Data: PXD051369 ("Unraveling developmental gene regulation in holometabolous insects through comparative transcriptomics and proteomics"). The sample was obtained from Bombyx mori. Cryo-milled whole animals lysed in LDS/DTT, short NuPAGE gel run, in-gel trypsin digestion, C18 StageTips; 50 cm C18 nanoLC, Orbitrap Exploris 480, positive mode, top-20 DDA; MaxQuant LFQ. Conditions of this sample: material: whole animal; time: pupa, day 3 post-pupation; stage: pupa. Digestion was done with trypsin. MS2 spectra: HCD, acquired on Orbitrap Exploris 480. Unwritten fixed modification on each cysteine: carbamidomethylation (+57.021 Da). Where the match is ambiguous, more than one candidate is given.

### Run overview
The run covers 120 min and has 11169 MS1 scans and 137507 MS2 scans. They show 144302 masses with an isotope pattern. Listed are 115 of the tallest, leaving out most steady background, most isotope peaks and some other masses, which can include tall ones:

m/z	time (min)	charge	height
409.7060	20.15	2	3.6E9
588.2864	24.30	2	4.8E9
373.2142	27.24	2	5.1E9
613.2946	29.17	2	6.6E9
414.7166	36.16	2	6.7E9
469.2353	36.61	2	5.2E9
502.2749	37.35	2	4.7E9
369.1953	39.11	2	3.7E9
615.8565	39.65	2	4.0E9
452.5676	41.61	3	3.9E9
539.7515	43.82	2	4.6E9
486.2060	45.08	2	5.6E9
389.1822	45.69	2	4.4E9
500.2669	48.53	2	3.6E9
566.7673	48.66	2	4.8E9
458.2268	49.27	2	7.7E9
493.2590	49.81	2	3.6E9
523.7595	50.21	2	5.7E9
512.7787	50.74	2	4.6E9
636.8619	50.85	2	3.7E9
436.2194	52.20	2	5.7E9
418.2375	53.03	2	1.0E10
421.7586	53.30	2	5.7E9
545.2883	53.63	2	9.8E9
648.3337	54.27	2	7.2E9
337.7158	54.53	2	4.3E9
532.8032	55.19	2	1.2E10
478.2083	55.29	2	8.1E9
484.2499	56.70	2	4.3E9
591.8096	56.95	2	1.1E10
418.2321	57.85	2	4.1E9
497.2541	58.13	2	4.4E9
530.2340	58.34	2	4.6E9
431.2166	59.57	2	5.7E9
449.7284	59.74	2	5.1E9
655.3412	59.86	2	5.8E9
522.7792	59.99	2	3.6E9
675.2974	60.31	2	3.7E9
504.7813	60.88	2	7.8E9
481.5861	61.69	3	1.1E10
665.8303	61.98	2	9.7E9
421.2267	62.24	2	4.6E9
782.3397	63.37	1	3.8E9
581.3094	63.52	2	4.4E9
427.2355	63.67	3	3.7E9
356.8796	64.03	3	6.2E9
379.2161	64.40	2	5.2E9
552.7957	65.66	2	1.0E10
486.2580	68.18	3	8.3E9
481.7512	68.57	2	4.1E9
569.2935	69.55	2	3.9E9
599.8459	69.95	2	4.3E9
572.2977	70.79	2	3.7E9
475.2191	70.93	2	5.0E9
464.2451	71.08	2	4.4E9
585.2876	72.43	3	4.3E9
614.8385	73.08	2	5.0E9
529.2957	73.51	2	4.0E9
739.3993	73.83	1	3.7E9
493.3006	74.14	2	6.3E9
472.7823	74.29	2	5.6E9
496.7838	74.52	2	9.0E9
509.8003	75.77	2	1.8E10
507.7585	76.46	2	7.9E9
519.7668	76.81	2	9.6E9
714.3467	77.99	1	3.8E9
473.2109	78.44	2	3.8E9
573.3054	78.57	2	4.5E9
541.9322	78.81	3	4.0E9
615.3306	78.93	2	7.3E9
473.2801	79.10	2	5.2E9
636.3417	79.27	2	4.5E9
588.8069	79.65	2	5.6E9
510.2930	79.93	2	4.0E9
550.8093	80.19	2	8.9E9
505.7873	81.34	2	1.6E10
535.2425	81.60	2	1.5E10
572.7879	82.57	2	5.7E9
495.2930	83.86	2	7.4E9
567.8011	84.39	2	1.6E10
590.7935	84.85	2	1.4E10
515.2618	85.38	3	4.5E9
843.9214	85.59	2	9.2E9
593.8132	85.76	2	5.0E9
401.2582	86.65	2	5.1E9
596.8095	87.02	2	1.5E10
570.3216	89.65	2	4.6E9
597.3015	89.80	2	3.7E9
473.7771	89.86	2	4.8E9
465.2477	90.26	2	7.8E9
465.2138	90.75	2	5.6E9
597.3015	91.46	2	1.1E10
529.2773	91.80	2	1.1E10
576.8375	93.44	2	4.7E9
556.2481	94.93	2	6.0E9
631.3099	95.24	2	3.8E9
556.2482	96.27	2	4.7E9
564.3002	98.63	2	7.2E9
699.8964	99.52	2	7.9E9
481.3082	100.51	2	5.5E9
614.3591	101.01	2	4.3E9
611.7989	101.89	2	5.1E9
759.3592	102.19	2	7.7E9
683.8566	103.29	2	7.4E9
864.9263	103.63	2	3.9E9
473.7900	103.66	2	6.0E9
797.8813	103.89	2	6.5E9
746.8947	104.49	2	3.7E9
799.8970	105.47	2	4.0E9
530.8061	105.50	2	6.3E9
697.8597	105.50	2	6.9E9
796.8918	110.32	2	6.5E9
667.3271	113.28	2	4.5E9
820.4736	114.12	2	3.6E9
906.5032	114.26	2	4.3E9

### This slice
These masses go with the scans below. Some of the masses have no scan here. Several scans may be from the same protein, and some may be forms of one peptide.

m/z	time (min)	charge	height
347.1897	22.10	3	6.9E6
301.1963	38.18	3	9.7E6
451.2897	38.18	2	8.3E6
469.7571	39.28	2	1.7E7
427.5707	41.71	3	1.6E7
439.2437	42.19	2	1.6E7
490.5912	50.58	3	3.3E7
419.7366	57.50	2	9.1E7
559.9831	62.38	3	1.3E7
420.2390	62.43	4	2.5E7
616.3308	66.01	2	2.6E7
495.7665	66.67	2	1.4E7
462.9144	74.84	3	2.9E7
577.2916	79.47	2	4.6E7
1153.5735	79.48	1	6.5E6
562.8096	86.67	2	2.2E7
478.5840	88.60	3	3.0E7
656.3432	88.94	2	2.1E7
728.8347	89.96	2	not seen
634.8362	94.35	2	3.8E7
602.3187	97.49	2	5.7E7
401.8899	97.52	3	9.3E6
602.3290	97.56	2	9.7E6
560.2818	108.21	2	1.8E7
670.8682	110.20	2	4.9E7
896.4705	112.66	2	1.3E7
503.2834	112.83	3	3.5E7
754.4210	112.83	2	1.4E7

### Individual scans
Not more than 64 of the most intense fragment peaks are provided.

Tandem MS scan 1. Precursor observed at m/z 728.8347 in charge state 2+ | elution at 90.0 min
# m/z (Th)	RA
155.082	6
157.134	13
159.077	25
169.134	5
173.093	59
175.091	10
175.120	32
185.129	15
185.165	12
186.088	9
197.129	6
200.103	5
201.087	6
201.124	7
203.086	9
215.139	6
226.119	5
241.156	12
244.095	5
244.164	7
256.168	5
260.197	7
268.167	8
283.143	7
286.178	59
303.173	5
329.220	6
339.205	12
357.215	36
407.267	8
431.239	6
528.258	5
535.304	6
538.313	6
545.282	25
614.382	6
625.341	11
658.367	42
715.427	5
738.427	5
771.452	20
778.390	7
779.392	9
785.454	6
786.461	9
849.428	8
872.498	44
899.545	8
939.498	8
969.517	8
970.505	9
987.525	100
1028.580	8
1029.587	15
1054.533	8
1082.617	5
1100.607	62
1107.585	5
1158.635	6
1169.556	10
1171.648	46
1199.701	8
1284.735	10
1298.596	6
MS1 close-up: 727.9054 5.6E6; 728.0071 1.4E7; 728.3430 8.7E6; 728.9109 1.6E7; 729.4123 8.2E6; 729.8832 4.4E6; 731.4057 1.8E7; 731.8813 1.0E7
Rank 1: SAEDDSNLSMFLK
Estimated confidence: 0.90
Fragment assignments:
159.077	b2
625.341	y5
1169.556	y10
407.267	y3
939.498	y8
1054.533	y9
260.197	y2
1298.596	y11
538.313	y4
738.427	y6
Probably mixed in: TALAIDTIINQQR [z=2] - b2 173.093, y1 175.120, b3 286.178, b4 357.215, y3 431.239, y4 545.282, y5 658.367, y6 771.452, y7 872.498, y8 987.525, y9 1100.607, y10 1171.648, y11 1284.735

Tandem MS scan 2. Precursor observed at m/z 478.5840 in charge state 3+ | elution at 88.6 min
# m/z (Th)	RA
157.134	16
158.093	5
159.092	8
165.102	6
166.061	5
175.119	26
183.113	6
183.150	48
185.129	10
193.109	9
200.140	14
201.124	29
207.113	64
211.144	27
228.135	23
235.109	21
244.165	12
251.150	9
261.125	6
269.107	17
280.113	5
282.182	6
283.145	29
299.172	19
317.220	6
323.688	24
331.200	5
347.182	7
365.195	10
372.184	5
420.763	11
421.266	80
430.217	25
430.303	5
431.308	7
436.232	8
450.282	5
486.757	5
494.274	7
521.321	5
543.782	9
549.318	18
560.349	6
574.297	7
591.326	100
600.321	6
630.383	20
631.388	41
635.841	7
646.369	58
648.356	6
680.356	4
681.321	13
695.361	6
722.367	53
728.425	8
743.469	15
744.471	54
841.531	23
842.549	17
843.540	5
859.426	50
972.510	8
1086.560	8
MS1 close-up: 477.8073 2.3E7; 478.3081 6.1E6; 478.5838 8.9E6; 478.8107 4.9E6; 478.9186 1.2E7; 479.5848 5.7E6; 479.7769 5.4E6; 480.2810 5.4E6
Rank 1: YAINIHMPTFAR
Estimated confidence: 0.99
Fragment assignments:
591.326	y5
207.113	a2
722.367	y6
859.426	y7
175.119	y1
430.217	y7(2+)
235.109	b2
299.172	internal AIN
365.195	internal NIH
543.782	y9(2+)
972.510	y8
1086.560	y9
574.297	y5-NH3
494.274	y4
635.841	y11(2+)
600.321	y10(2+)
158.093	y1-NH3
486.757	y8(2+)
Probably mixed in: LPLAELGIK [z=2] - b2 211.144, y3 317.220, y4 430.303, y6 630.383, y7 743.469

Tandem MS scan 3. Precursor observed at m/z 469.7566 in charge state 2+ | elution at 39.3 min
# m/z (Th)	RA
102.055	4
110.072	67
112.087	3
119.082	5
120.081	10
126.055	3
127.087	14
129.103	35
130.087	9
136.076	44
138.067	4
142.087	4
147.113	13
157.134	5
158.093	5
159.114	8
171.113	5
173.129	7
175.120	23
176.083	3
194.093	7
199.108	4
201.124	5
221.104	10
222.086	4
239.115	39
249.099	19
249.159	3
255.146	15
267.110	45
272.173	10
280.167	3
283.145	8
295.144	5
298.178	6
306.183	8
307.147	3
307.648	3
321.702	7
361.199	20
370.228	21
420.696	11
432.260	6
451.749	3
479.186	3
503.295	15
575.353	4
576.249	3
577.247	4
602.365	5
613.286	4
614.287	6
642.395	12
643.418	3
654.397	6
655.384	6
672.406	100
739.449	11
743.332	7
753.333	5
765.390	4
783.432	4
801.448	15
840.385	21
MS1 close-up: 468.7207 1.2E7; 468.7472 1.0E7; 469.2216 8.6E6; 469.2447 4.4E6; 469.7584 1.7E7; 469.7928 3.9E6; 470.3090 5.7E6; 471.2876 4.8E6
Rank 1: HEPSLLSR
Estimated confidence: 0.99
Fragment assignments:
672.406	y6
110.072	immonium H
267.110	b2
239.115	a2
175.120	y1
249.099	b2-H2O
801.448	y7
173.129	internal SL-CO
655.384	y6-NH3
654.397	y6-H2O
298.178	internal PSL
201.124	internal SL
158.093	y1-NH3
783.432	y7-H2O
102.055	immonium E
575.353	y5
112.087	immonium R-NH3
280.167	internal PSL-H2O

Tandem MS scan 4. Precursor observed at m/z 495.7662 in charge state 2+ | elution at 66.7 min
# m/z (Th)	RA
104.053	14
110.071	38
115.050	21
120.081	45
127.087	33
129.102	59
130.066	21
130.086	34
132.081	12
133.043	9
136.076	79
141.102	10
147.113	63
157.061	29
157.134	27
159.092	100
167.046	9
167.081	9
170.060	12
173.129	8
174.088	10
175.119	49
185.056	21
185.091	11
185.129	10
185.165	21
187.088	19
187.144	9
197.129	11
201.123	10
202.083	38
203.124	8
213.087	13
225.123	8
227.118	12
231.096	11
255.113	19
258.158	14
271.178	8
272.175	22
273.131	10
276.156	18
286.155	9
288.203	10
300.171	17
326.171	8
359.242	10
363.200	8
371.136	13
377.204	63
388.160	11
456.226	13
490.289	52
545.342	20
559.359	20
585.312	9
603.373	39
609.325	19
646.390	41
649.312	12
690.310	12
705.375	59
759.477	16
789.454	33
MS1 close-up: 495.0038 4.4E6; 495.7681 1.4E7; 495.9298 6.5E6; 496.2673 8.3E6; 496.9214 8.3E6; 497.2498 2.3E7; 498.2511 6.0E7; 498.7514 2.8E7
Rank 1: SNWLITEK
Estimated confidence: 0.95
Fragment assignments:
159.092	immonium W
147.113	y1
377.204	y3
129.102	y1-H2O
490.289	y4
603.373	y5
202.083	b2
130.086	y1-NH3
789.454	y6
185.056	b2-NH3
276.156	y2
371.136	b3-NH3
388.160	b3
174.088	a2

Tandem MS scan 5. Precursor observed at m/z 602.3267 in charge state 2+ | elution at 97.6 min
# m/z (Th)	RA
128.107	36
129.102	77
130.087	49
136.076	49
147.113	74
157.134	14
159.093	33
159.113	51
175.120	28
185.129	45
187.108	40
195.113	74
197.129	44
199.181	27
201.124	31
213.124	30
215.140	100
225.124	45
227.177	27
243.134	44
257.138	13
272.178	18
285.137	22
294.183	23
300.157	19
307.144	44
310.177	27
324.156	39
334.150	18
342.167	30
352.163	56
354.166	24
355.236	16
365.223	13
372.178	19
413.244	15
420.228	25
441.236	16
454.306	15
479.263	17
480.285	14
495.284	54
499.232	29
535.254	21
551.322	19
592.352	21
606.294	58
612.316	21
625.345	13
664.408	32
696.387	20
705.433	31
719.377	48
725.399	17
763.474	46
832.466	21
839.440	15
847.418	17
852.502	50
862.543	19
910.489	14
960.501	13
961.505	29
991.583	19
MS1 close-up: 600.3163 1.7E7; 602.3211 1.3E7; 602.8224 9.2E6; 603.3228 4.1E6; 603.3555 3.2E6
Rank 1: DVHFILNAFK
Estimated confidence: 0.90
Fragment assignments:
129.102	y1-H2O
147.113	y1
352.163	b3
495.284	y8(2+)
852.502	y7
130.087	y1-NH3
187.108	a2
705.433	y6
499.232	b4
420.228	b7(2+)
294.183	y2
592.352	y5
612.316	b5
334.150	b3-H2O
479.263	y4
725.399	b6
839.440	b7
910.489	b8
365.223	y3
Probably mixed in: ELELIADLCK [z=2] - b2 243.134, y2 307.144, b3 372.178, y4 535.254, y5 606.294, y6 719.377, y7 832.466, y8 961.505

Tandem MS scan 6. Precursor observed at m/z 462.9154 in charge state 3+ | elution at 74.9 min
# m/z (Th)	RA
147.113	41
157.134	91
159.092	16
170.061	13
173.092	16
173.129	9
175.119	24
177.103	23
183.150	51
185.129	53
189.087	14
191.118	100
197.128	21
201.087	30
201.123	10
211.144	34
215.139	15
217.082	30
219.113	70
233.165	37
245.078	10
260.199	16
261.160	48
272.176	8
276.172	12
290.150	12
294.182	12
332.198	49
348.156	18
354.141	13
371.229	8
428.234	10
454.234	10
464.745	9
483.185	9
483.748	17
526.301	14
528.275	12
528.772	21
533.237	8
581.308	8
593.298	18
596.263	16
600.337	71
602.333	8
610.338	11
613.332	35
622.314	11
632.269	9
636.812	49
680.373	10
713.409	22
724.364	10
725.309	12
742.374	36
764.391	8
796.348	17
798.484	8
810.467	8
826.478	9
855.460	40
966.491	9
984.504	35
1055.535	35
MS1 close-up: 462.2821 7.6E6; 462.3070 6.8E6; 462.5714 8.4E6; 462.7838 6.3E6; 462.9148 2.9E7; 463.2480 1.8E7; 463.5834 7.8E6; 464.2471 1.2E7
Rank 1: LAFAELESHELK
Estimated confidence: 0.99
Fragment assignments:
157.134	a2
185.129	b2
332.198	b3
147.113	y1
855.460	y7
742.374	y6
1055.535	y9
984.504	y8
613.332	y5
593.298	y10-NH3(2+)
348.156	internal FAE
483.748	y8-H2O(2+)
260.199	y2
526.301	y4
354.141	internal ESH
290.150	internal AFA
528.275	y9(2+)
428.234	y7(2+)
724.364	y6-H2O
966.491	y8-H2O
483.185	internal ESHE
371.229	y3-H2O

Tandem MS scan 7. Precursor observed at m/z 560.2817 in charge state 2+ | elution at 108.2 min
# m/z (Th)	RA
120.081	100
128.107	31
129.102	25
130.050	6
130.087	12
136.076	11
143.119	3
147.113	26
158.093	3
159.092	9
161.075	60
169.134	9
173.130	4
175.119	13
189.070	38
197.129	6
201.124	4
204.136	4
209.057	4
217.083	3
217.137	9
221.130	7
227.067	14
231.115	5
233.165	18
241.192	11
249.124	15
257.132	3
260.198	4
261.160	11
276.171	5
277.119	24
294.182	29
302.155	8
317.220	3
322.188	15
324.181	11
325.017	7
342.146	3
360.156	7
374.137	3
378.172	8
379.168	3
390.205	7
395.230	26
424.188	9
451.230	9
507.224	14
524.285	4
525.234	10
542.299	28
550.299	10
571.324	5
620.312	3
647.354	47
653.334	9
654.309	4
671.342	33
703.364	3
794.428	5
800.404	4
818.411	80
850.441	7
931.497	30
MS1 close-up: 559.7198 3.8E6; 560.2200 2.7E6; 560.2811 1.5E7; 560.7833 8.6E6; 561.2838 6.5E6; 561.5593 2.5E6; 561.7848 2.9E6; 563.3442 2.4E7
Rank 1: GMIFEFTFK
Estimated confidence: 0.99
Fragment assignments:
120.081	immonium F
818.411	y6
161.075	a2
189.070	b2
671.342	y5
931.497	y7
294.182	y2
542.299	y4
395.230	y3
147.113	y1
129.102	y1-H2O
277.119	internal FE
233.165	internal IF-CO
249.124	internal FT
130.087	y1-NH3
261.160	internal IF
525.234	internal FEFT
424.188	internal FEF
653.334	y5-H2O
302.155	b3
390.205	internal IFE
221.130	internal FT-CO
276.171	y2-H2O
231.115	internal FT-H2O
654.309	y5-NH3
800.404	y6-H2O
524.285	y4-H2O

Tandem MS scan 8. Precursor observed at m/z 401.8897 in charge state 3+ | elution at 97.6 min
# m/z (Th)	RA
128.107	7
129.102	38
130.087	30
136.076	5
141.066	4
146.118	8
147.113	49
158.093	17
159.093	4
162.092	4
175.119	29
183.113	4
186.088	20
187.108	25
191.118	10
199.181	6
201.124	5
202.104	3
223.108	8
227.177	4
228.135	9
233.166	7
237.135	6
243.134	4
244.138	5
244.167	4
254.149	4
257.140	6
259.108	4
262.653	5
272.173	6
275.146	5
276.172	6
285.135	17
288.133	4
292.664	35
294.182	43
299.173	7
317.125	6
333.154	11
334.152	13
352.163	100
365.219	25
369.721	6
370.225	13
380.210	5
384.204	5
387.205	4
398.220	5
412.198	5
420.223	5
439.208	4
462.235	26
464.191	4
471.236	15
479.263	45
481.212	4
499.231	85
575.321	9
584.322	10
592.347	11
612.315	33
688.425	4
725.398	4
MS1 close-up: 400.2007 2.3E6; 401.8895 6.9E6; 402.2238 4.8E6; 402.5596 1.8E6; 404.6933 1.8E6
The same neutral mass as scan 5, in a different charge state and at about the same time. The peaks in common include that scan's b5, b6, b7(2+), y1, y2, y3, y4 and y5.
Rank 1: DVHFILNAFK
Estimated confidence: 0.99
Fragment assignments:
352.163	b3
499.231	b4
147.113	y1
479.263	y4
294.182	y2
129.102	y1-H2O
612.315	b5
130.087	y1-NH3
462.235	y4-NH3
187.108	a2
365.219	y3
186.088	internal NA
158.093	internal NA-CO
285.135	internal HF
471.236	a4
334.152	b3-H2O
333.154	internal NAF
592.347	y5
584.322	a5
575.321	y5-NH3
228.135	internal LN
299.173	internal LNA
199.181	internal IL-CO
237.135	internal VH
257.140	internal HF-CO
276.172	y2-H2O
398.220	internal HFI
420.223	b7(2+)
384.204	internal VHF
183.113	y3(2+)
227.177	internal IL
725.398	b6

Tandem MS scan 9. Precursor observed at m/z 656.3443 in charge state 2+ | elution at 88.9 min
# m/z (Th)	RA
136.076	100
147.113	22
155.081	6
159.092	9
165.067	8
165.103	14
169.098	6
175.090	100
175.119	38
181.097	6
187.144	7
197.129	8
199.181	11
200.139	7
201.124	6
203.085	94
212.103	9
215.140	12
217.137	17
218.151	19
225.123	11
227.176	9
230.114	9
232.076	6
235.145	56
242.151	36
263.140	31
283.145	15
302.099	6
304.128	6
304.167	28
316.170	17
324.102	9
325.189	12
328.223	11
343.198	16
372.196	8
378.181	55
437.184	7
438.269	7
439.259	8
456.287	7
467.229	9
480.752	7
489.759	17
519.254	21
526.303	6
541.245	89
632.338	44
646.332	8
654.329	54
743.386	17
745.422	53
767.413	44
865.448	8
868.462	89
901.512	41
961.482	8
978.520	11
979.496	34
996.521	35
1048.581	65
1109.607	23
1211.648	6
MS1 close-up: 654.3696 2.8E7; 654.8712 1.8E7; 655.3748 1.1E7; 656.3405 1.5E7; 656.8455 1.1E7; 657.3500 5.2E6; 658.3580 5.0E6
Rank 1: AMLQTLIYCAK
Estimated confidence: 0.99
Fragment assignments:
175.090	a2
136.076	immonium Y
203.085	b2
541.245	y4
868.462	y7
378.181	y3
654.329	y5
767.413	y6
242.151	internal LQ
996.521	y8
979.496	y8-NH3
1109.607	y9
147.113	y1
218.151	y2
316.170	b3
489.759	y8-H2O(2+)
343.198	internal LQT
215.140	internal TL
325.189	internal LQT-H2O
199.181	internal LI-CO
328.223	internal TLI
230.114	internal QT
227.176	internal LI
212.103	internal QT-H2O
324.102	internal YC
197.129	internal TL-H2O
187.144	internal TL-CO
437.184	internal IYC
200.139	y2-H2O
232.076	internal CA
201.124	y2-NH3

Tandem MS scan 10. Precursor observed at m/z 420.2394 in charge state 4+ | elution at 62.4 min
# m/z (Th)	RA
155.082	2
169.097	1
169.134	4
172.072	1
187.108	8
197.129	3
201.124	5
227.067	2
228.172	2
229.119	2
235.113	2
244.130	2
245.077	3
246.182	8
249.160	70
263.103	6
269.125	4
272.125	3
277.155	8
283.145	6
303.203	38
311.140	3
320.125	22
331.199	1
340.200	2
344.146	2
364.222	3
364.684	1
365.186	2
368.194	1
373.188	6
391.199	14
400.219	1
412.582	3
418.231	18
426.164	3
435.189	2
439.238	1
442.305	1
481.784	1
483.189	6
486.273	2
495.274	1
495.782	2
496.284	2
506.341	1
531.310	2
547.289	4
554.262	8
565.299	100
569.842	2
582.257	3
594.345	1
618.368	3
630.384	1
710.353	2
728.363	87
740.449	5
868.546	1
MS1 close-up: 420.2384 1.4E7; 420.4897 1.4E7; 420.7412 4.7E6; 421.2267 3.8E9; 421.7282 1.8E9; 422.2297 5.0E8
Rank 1: VEDVPGNVKPHFLVK
Estimated confidence: 0.90
Fragment assignments:
246.182	y2
201.124	a2
740.449	y6
618.368	y11(2+)
412.582	y11(3+)
569.842	y10(2+)
228.172	y2-H2O
229.119	b2
344.146	b3
868.546	y7

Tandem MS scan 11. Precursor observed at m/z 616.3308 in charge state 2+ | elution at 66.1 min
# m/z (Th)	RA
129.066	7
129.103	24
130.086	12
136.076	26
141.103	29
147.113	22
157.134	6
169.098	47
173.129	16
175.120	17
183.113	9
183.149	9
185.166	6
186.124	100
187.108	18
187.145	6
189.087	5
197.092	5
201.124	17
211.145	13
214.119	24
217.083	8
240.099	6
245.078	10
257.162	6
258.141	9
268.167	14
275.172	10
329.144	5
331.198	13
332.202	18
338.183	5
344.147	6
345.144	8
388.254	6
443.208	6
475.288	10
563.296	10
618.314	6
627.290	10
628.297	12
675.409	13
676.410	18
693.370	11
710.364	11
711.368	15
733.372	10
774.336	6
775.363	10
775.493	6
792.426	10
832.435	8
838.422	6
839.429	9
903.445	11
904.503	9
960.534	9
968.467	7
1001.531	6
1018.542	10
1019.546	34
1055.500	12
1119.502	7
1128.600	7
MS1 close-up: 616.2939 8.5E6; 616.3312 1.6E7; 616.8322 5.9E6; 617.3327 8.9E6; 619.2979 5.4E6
Rank 1: NVDEVSLSLQK
Estimated confidence: 0.99
Fragment assignments:
186.124	a2
214.119	b2
129.103	y1-H2O
147.113	y1
675.409	y6
130.086	y1-NH3
475.288	y4
1018.542	y9
275.172	y2
258.141	y2-NH3
344.147	internal VDE
257.162	y2-H2O
388.254	y3
329.144	b3
197.092	b2-NH3

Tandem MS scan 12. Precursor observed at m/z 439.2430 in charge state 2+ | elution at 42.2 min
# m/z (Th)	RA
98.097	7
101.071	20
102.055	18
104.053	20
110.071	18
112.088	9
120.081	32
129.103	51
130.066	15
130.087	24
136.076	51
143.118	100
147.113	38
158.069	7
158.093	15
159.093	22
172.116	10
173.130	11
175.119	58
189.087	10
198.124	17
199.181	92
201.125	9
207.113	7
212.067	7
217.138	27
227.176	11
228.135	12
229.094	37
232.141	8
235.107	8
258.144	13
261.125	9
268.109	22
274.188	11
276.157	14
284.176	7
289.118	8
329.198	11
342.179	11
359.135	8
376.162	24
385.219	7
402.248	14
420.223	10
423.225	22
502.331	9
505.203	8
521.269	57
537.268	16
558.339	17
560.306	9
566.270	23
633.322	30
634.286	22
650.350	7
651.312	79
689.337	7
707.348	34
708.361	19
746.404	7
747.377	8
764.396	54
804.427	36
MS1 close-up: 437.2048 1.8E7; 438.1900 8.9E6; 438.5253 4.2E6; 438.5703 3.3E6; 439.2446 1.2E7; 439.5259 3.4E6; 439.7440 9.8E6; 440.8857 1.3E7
Rank 1: IINNFEK
Estimated confidence: 0.98
Fragment assignments:
199.181	a2
651.312	y5
764.396	y6
129.103	y1-H2O
147.113	y1
120.081	immonium F
376.162	internal NNF
130.087	y1-NH3
423.225	y3
634.286	y5-NH3
102.055	immonium E
537.268	y4
276.157	y2
258.144	y2-H2O
227.176	b2
342.179	internal INN
505.203	internal NNFE

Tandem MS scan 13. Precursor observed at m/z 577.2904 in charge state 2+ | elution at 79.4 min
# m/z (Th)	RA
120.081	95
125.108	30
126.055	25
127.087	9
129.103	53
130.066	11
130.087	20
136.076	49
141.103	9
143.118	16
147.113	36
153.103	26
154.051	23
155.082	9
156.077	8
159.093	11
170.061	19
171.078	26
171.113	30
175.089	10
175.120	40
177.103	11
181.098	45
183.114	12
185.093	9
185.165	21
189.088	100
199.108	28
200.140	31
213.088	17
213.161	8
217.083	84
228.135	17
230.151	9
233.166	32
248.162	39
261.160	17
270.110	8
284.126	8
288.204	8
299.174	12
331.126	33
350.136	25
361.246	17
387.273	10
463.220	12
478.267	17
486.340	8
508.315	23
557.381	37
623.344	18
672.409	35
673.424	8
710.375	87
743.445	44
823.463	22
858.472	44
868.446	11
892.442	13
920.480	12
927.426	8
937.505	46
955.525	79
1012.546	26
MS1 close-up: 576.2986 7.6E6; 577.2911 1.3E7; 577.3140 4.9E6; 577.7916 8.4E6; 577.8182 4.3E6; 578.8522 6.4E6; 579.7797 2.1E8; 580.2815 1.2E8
Rank 1: SENISDFLTK
Estimated confidence: 0.99
Fragment assignments:
189.088	a2
120.081	immonium F
710.375	y6
217.083	b2
129.103	y1-H2O
937.505	y8
248.162	y2
147.113	y1
331.126	b3
350.136	internal SDF
508.315	y4
823.463	y7
130.087	y1-NH3
623.344	y5
361.246	y3
463.220	internal ISDF
920.480	y8-NH3
230.151	y2-H2O

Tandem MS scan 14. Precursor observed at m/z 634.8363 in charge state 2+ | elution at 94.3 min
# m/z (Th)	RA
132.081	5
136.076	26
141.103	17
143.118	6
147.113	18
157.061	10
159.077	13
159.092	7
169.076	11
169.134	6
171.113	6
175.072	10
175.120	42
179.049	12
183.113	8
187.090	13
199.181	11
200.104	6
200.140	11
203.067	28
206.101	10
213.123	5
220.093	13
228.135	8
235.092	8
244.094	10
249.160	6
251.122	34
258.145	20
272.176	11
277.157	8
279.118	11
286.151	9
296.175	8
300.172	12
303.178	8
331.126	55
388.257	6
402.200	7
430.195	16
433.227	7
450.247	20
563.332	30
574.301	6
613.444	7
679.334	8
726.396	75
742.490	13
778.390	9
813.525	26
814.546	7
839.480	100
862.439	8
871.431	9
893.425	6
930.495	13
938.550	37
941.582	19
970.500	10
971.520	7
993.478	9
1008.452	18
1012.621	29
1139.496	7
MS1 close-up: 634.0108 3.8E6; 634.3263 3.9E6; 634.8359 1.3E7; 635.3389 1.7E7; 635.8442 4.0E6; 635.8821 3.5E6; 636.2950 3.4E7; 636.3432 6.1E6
Rank 1: SDQVLYLFQR
Estimated confidence: 0.99
Fragment assignments:
839.480	y6
726.396	y5
331.126	b3
175.120	y1
938.550	y7
563.332	y4
203.067	b2
136.076	immonium Y
450.247	y3
430.195	b4
200.140	internal QV-CO
175.072	a2
244.094	internal DQ
286.151	y2-NH3
228.135	internal QV
303.178	y2
277.157	internal LY
402.200	a4
249.160	internal LY-CO
Probably mixed in: SAVAQAELLVLR [z=2] - b2 159.077, b3 258.145, y5 613.444, y6 742.490, y7 813.525, y8 941.582, y9 1012.621

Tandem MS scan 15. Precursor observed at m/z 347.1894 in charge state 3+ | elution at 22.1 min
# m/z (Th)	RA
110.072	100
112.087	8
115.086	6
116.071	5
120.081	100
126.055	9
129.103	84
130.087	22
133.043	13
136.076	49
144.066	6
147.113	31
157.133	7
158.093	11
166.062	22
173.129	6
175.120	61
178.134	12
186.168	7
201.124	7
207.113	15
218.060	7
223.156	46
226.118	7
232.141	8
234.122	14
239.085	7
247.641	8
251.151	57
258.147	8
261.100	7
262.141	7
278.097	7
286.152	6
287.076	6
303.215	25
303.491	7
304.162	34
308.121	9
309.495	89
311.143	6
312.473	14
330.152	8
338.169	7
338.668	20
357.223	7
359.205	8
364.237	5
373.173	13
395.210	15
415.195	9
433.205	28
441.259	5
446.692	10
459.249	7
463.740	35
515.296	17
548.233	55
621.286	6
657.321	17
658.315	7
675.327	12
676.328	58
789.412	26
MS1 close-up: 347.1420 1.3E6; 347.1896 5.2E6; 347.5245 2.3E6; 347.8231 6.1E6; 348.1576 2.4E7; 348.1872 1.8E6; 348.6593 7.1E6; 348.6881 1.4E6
Rank 1: LHLKDEER
Estimated confidence: 0.99
Fragment assignments:
110.072	immonium H
309.495	y7(3+)
175.120	y1
676.328	y5
251.151	b2
548.233	y4
223.156	a2
463.740	y7(2+)
304.162	y2
433.205	y3
789.412	y6
338.668	y5(2+)
395.210	y6(2+)
373.173	internal KDE
158.093	y1-NH3
415.195	y3-H2O
112.087	immonium R-NH3
330.152	y5-NH3(2+)
658.315	y5-H2O
286.152	y2-H2O
364.237	b3

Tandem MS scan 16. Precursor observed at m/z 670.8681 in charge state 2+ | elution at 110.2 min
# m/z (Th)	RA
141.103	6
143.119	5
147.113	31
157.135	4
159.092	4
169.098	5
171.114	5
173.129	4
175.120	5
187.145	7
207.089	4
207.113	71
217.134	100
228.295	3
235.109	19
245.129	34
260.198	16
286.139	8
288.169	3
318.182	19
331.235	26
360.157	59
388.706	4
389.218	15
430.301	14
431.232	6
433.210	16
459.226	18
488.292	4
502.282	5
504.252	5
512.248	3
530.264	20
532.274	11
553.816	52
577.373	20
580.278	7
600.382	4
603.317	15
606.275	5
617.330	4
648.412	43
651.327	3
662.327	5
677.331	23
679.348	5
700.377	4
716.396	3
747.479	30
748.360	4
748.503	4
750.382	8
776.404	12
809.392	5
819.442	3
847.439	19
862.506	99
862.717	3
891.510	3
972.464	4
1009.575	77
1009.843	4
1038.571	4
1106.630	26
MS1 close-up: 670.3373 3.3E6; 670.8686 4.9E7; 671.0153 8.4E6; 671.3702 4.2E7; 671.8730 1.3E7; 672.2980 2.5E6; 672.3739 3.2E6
Rank 1: YAPFDVAFVAIK
Estimated confidence: 0.99
Fragment assignments:
217.134	internal PF-CO
862.506	y8
1009.575	y9
207.113	a2
360.157	internal PFD
553.816	y10(2+)
648.412	y6
245.129	internal PF
147.113	y1
747.479	y7
1106.630	y10
331.235	y3
677.331	internal PFDVAF
577.373	y5
530.264	internal PFDVA
235.109	b2
318.182	internal VAF
459.226	internal PFDV
433.210	internal FDVA
260.198	y2
389.218	internal AFVA
430.301	y4
286.139	internal DVA
141.103	internal AP-CO
171.114	internal VA
169.098	internal AP
143.119	internal VA-CO

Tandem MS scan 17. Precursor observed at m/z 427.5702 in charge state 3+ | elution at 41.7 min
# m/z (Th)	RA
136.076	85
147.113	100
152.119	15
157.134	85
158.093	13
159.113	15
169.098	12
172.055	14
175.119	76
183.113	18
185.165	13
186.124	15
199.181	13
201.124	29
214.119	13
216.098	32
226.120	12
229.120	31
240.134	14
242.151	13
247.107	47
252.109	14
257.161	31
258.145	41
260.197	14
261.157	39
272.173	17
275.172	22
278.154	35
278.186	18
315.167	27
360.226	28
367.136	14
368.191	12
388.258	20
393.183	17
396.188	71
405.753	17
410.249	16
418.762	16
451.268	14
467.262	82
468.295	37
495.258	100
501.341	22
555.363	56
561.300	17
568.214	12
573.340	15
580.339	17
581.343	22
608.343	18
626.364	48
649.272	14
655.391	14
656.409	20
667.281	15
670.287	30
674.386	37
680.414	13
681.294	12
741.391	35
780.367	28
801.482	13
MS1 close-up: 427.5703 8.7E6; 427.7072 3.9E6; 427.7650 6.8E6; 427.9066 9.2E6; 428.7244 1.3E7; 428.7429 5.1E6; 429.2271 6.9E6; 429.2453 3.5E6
Rank 1: IDNHNSVLLQK
Estimated confidence: 0.99
Fragment assignments:
495.258	b9-NH3(2+)
147.113	y1
258.145	y2-NH3
229.120	b2
257.161	y2-H2O
201.124	a2
780.367	b7
315.167	a3
501.341	y4
275.172	y2
388.258	y3
367.136	internal DNH
801.482	y7
681.294	b6

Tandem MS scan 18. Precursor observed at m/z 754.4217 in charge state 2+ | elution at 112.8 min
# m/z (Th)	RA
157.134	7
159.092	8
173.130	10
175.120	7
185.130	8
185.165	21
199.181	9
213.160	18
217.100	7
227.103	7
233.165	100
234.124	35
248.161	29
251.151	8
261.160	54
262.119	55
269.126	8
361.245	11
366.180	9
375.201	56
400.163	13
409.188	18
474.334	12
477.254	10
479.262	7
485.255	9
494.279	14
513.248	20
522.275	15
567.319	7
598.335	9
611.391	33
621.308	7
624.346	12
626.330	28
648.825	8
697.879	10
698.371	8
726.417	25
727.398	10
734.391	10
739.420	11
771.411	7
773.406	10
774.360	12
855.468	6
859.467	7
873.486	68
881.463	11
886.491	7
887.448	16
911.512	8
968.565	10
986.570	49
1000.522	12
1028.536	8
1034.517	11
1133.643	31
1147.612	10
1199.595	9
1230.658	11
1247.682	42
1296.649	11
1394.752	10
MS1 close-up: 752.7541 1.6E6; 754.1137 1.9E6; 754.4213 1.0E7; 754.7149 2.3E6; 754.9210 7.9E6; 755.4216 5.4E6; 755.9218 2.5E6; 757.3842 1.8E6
Rank 1: IFNFLFDHLLTK
Estimated confidence: 0.99
Fragment assignments:
233.165	a2
873.486	y7
375.201	b3
262.119	internal FN
261.160	b2
986.570	y8
1247.682	y10
234.124	internal FN-CO
611.391	y5
1133.643	y9
248.161	y2
726.417	y6
513.248	internal LFDH
409.188	internal FNF
522.275	b4
494.279	a4
400.163	internal FDH
624.346	y10(2+)
474.334	y4
361.245	y3
1230.658	y10-NH3
1034.517	b8
968.565	y8-H2O
697.879	y11(2+)
1394.752	y11
366.180	internal DHL
251.151	internal HL
479.262	internal DHLL
567.319	y9(2+)
855.468	y7-H2O
Probably mixed in: VLPGNFFIMDSLR [z=2] - y1 175.120, b2 213.160, y5 621.308, y6 734.391, y7 881.463, y10 1199.595, y11 1296.649

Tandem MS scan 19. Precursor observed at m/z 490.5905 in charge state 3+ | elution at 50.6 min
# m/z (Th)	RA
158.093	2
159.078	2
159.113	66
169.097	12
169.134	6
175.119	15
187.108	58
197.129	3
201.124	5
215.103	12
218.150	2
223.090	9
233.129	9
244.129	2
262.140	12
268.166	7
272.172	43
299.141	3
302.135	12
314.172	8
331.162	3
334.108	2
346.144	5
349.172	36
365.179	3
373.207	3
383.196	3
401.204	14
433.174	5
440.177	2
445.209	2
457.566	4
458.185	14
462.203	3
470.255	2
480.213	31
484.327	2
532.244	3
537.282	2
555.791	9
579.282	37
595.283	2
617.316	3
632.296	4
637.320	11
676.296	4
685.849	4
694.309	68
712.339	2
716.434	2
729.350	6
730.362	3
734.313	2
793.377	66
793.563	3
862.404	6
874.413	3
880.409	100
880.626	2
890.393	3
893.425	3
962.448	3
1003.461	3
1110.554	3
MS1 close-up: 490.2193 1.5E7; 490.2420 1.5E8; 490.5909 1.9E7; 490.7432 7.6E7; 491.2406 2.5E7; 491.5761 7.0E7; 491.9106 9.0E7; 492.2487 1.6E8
Rank 1: VPYYNRPTFNAK
Estimated confidence: 0.65
Fragment assignments:
637.320	y10(2+)
555.791	y9(2+)
169.134	a2
201.124	y2-NH3
685.849	y11(2+)
457.566	y11(3+)
197.129	b2
218.150	y2

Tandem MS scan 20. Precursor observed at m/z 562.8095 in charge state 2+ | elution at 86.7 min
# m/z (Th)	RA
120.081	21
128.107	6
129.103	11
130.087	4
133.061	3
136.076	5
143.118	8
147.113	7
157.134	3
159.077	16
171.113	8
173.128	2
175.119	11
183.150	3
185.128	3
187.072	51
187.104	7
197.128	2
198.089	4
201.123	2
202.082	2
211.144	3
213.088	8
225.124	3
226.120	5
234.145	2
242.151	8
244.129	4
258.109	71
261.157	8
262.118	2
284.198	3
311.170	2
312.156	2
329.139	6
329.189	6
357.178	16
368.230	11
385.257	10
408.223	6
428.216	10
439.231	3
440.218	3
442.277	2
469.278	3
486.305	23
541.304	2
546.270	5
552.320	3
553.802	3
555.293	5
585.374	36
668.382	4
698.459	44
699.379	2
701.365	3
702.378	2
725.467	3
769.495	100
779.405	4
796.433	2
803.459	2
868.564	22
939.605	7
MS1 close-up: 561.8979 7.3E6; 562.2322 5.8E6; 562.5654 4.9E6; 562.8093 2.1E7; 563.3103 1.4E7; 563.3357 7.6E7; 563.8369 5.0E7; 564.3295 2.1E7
Rank 1: QSIQLFFNK
Estimated confidence: 0.90
Fragment assignments:
120.081	immonium F
129.103	y1-H2O
261.157	y2
147.113	y1
408.223	y3
555.293	y4
130.087	y1-NH3
244.129	y2-NH3
779.405	y6-NH3
198.089	b2-H2O
668.382	y5
552.320	b5-H2O
439.231	b4-H2O
440.218	b4-NH3
553.802	parent-H2O(2+)
311.170	b3-H2O
312.156	b3-NH3
796.433	y6
699.379	b6-H2O
Probably mixed in: DAAVALVTPLR [z=2] - y1 175.119, b2 187.072, b3 258.109, b4 357.178, y3 385.257, b5 428.216, y4 486.305, y5 585.374, y6 698.459, y7 769.495, y8 868.564, y9 939.605

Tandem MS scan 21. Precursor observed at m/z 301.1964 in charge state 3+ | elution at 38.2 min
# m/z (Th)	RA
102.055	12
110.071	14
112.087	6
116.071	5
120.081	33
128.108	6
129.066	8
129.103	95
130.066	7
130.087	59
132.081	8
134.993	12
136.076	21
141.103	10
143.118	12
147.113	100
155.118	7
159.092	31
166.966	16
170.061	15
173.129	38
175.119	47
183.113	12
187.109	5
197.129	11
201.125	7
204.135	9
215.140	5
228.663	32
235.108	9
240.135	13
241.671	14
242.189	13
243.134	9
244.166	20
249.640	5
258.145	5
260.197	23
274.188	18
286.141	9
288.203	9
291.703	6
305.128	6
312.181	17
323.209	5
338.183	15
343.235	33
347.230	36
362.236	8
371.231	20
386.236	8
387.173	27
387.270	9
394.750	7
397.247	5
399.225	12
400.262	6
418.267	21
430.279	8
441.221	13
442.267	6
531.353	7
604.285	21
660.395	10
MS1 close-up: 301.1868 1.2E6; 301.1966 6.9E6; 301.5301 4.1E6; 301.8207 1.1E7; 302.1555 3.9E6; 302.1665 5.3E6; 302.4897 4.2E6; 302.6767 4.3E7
Rank 1: IKEIASIK
Estimated confidence: 0.98
Fragment assignments:
147.113	y1
129.103	y1-H2O
130.087	y1-NH3
347.230	y3
343.235	a3
260.197	y2
418.267	y4
371.231	b3
242.189	b2
102.055	immonium E
660.395	y6
386.236	y7-NH3(2+)
394.750	y7(2+)
531.353	y5
201.125	y4-NH3(2+)
442.267	internal KEIA

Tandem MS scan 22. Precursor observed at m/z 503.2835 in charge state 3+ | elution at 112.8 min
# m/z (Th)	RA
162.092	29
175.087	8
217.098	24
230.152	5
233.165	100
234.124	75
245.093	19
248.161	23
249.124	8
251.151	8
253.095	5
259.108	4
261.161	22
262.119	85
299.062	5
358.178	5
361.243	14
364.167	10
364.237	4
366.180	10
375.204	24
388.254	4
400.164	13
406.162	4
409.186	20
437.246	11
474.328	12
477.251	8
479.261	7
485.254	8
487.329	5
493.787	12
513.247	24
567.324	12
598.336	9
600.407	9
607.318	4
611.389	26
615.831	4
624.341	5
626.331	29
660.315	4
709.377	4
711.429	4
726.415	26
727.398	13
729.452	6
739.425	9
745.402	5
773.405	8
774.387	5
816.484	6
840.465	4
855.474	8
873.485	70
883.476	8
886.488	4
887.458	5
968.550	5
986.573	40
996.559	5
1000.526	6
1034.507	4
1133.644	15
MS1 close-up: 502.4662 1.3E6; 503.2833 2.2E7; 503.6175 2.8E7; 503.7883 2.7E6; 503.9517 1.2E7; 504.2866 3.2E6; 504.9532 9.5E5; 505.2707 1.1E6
Same neutral mass as scan 18, at another charge and at about the same time. Recurring here: that scan's y4, y5, y6, y7, y8, y9, y9(2+) and y10(2+).
Rank 1: IFNFLFDHLLTK
Estimated confidence: 0.99
Fragment assignments:
233.165	a2
262.119	internal FN
234.124	internal FN-CO
873.485	y7
986.573	y8
611.389	y5
726.415	y6
375.204	b3
513.247	internal LFDH
248.161	y2
261.161	b2
409.186	internal FNF
1133.644	y9
361.243	y3
400.164	internal FDH
474.328	y4
567.324	y9(2+)
493.787	y8(2+)
437.246	y7(2+)
366.180	internal DHL
251.151	internal HL
855.474	y7-H2O
479.261	internal DHLL
253.095	internal DH
230.152	y2-H2O
968.550	y8-H2O
624.341	y10(2+)
358.178	b3-NH3
615.831	y10-NH3(2+)
364.237	internal HLL
1034.507	b8

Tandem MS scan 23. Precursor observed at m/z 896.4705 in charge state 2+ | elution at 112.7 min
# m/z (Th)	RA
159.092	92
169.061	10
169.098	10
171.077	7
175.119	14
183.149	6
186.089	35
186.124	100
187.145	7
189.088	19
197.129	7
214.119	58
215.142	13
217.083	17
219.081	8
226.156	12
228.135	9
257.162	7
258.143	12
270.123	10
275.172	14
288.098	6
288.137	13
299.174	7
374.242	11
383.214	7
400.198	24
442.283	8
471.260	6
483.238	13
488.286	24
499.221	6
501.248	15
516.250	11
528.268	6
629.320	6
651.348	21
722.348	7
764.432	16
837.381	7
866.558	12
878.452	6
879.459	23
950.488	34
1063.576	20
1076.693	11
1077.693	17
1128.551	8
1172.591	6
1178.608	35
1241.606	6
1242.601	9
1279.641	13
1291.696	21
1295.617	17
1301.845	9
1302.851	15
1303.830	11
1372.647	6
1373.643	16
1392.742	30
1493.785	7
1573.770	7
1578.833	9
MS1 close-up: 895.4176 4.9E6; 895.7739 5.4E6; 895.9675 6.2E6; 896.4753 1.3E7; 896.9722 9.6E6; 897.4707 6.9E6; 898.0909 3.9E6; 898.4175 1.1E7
Rank 1: NVWTLDLADLYNVQK
Estimated confidence: 0.99
Fragment assignments:
186.124	a2
159.092	immonium W
214.119	b2
1178.608	y10
950.488	y8
1392.742	y12
400.198	b3
488.286	y4
879.459	y7
1291.696	y11
651.348	y5
1063.576	y9
764.432	y6
501.248	b4
275.172	y2
215.142	internal TL
288.137	internal WT
483.238	b4-H2O
258.143	y2-NH3
374.242	y3
516.250	internal WTLD
270.123	internal WT-H2O
1578.833	y13
228.135	internal VQ
257.162	y2-H2O
187.145	internal TL-CO
197.129	internal TL-H2O
471.260	y4-NH3

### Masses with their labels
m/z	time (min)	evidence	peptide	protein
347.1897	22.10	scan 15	LHLKDEER	Uncharacterized protein (A0A8R2AM72)
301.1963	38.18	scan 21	IKEIASIK	Uncharacterized protein (A0A8R2AM72)
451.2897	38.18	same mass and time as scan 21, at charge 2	IKEIASIK	Uncharacterized protein (A0A8R2AM72)
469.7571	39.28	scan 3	HEPSLLSR	Uncharacterized protein (A0A8R2AM72)
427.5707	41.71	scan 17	IDNHNSVLLQK	Uncharacterized protein (A0A8R2AM72)
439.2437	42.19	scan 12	IINNFEK	Uncharacterized protein (A0A8R2AM72)
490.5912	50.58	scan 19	VPYYNRPTFNAK (uncertain)	Uncharacterized protein (A0A8R2AM72), if the peptide is right
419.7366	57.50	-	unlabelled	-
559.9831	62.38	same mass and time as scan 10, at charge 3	VEDVPGNVKPHFLVK	Uncharacterized protein (A0A8R2AM72)
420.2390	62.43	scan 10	VEDVPGNVKPHFLVK	Uncharacterized protein (A0A8R2AM72)
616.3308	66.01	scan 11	NVDEVSLSLQK	Uncharacterized protein (A0A8R2AM72)
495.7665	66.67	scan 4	SNWLITEK	Uncharacterized protein (A0A8R2AM72)
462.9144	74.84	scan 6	LAFAELESHELK	Uncharacterized protein (A0A8R2AM72)
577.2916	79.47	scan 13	SENISDFLTK	Uncharacterized protein (A0A8R2AM72)
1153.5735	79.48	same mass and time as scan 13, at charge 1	SENISDFLTK	Uncharacterized protein (A0A8R2AM72)
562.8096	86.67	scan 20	QSIQLFFNK	Uncharacterized protein (A0A8R2AM72)
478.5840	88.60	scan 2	YAINIHMPTFAR	Uncharacterized protein (A0A8R2AM72)
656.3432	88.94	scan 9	AMLQTLIYCAK	Uncharacterized protein (A0A8R2AM72)
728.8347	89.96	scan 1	SAEDDSNLSMFLK	Uncharacterized protein (A0A8R2AM72)
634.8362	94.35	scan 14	SDQVLYLFQR	Uncharacterized protein (A0A8R2AM72)
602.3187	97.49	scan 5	DVHFILNAFK	Uncharacterized protein (A0A8R2AM72)
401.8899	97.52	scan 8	DVHFILNAFK	Uncharacterized protein (A0A8R2AM72)
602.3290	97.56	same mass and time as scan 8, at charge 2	DVHFILNAFK	Uncharacterized protein (A0A8R2AM72)
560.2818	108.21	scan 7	GMIFEFTFK	Uncharacterized protein (A0A8R2AM72)
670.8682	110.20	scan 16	YAPFDVAFVAIK	Uncharacterized protein (A0A8R2AM72)
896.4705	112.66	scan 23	NVWTLDLADLYNVQK	Uncharacterized protein (A0A8R2AM72)
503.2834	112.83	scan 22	IFNFLFDHLLTK	Uncharacterized protein (A0A8R2AM72)
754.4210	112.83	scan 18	IFNFLFDHLLTK	Uncharacterized protein (A0A8R2AM72)

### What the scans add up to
- Scans 1, 2, 3, 4, 5, 6, 7, 8, 9, 10, 11, 12, 13, 14, 15, 16, 17, 18, 20, 21, 22 and 23: 20 peptides of Uncharacterized protein (A0A8R2AM72). These scans cover residues 54-63, 77-84, 117-124, 178-188, 231-249, 253-262, 266-288, 317-325, 336-347, 361-371, 482-493, 535-542, 545-559, 585-592, 675-685, 752-763, 780-788 and 828-842 of its 1158 residues. Scan 19 may belong here too.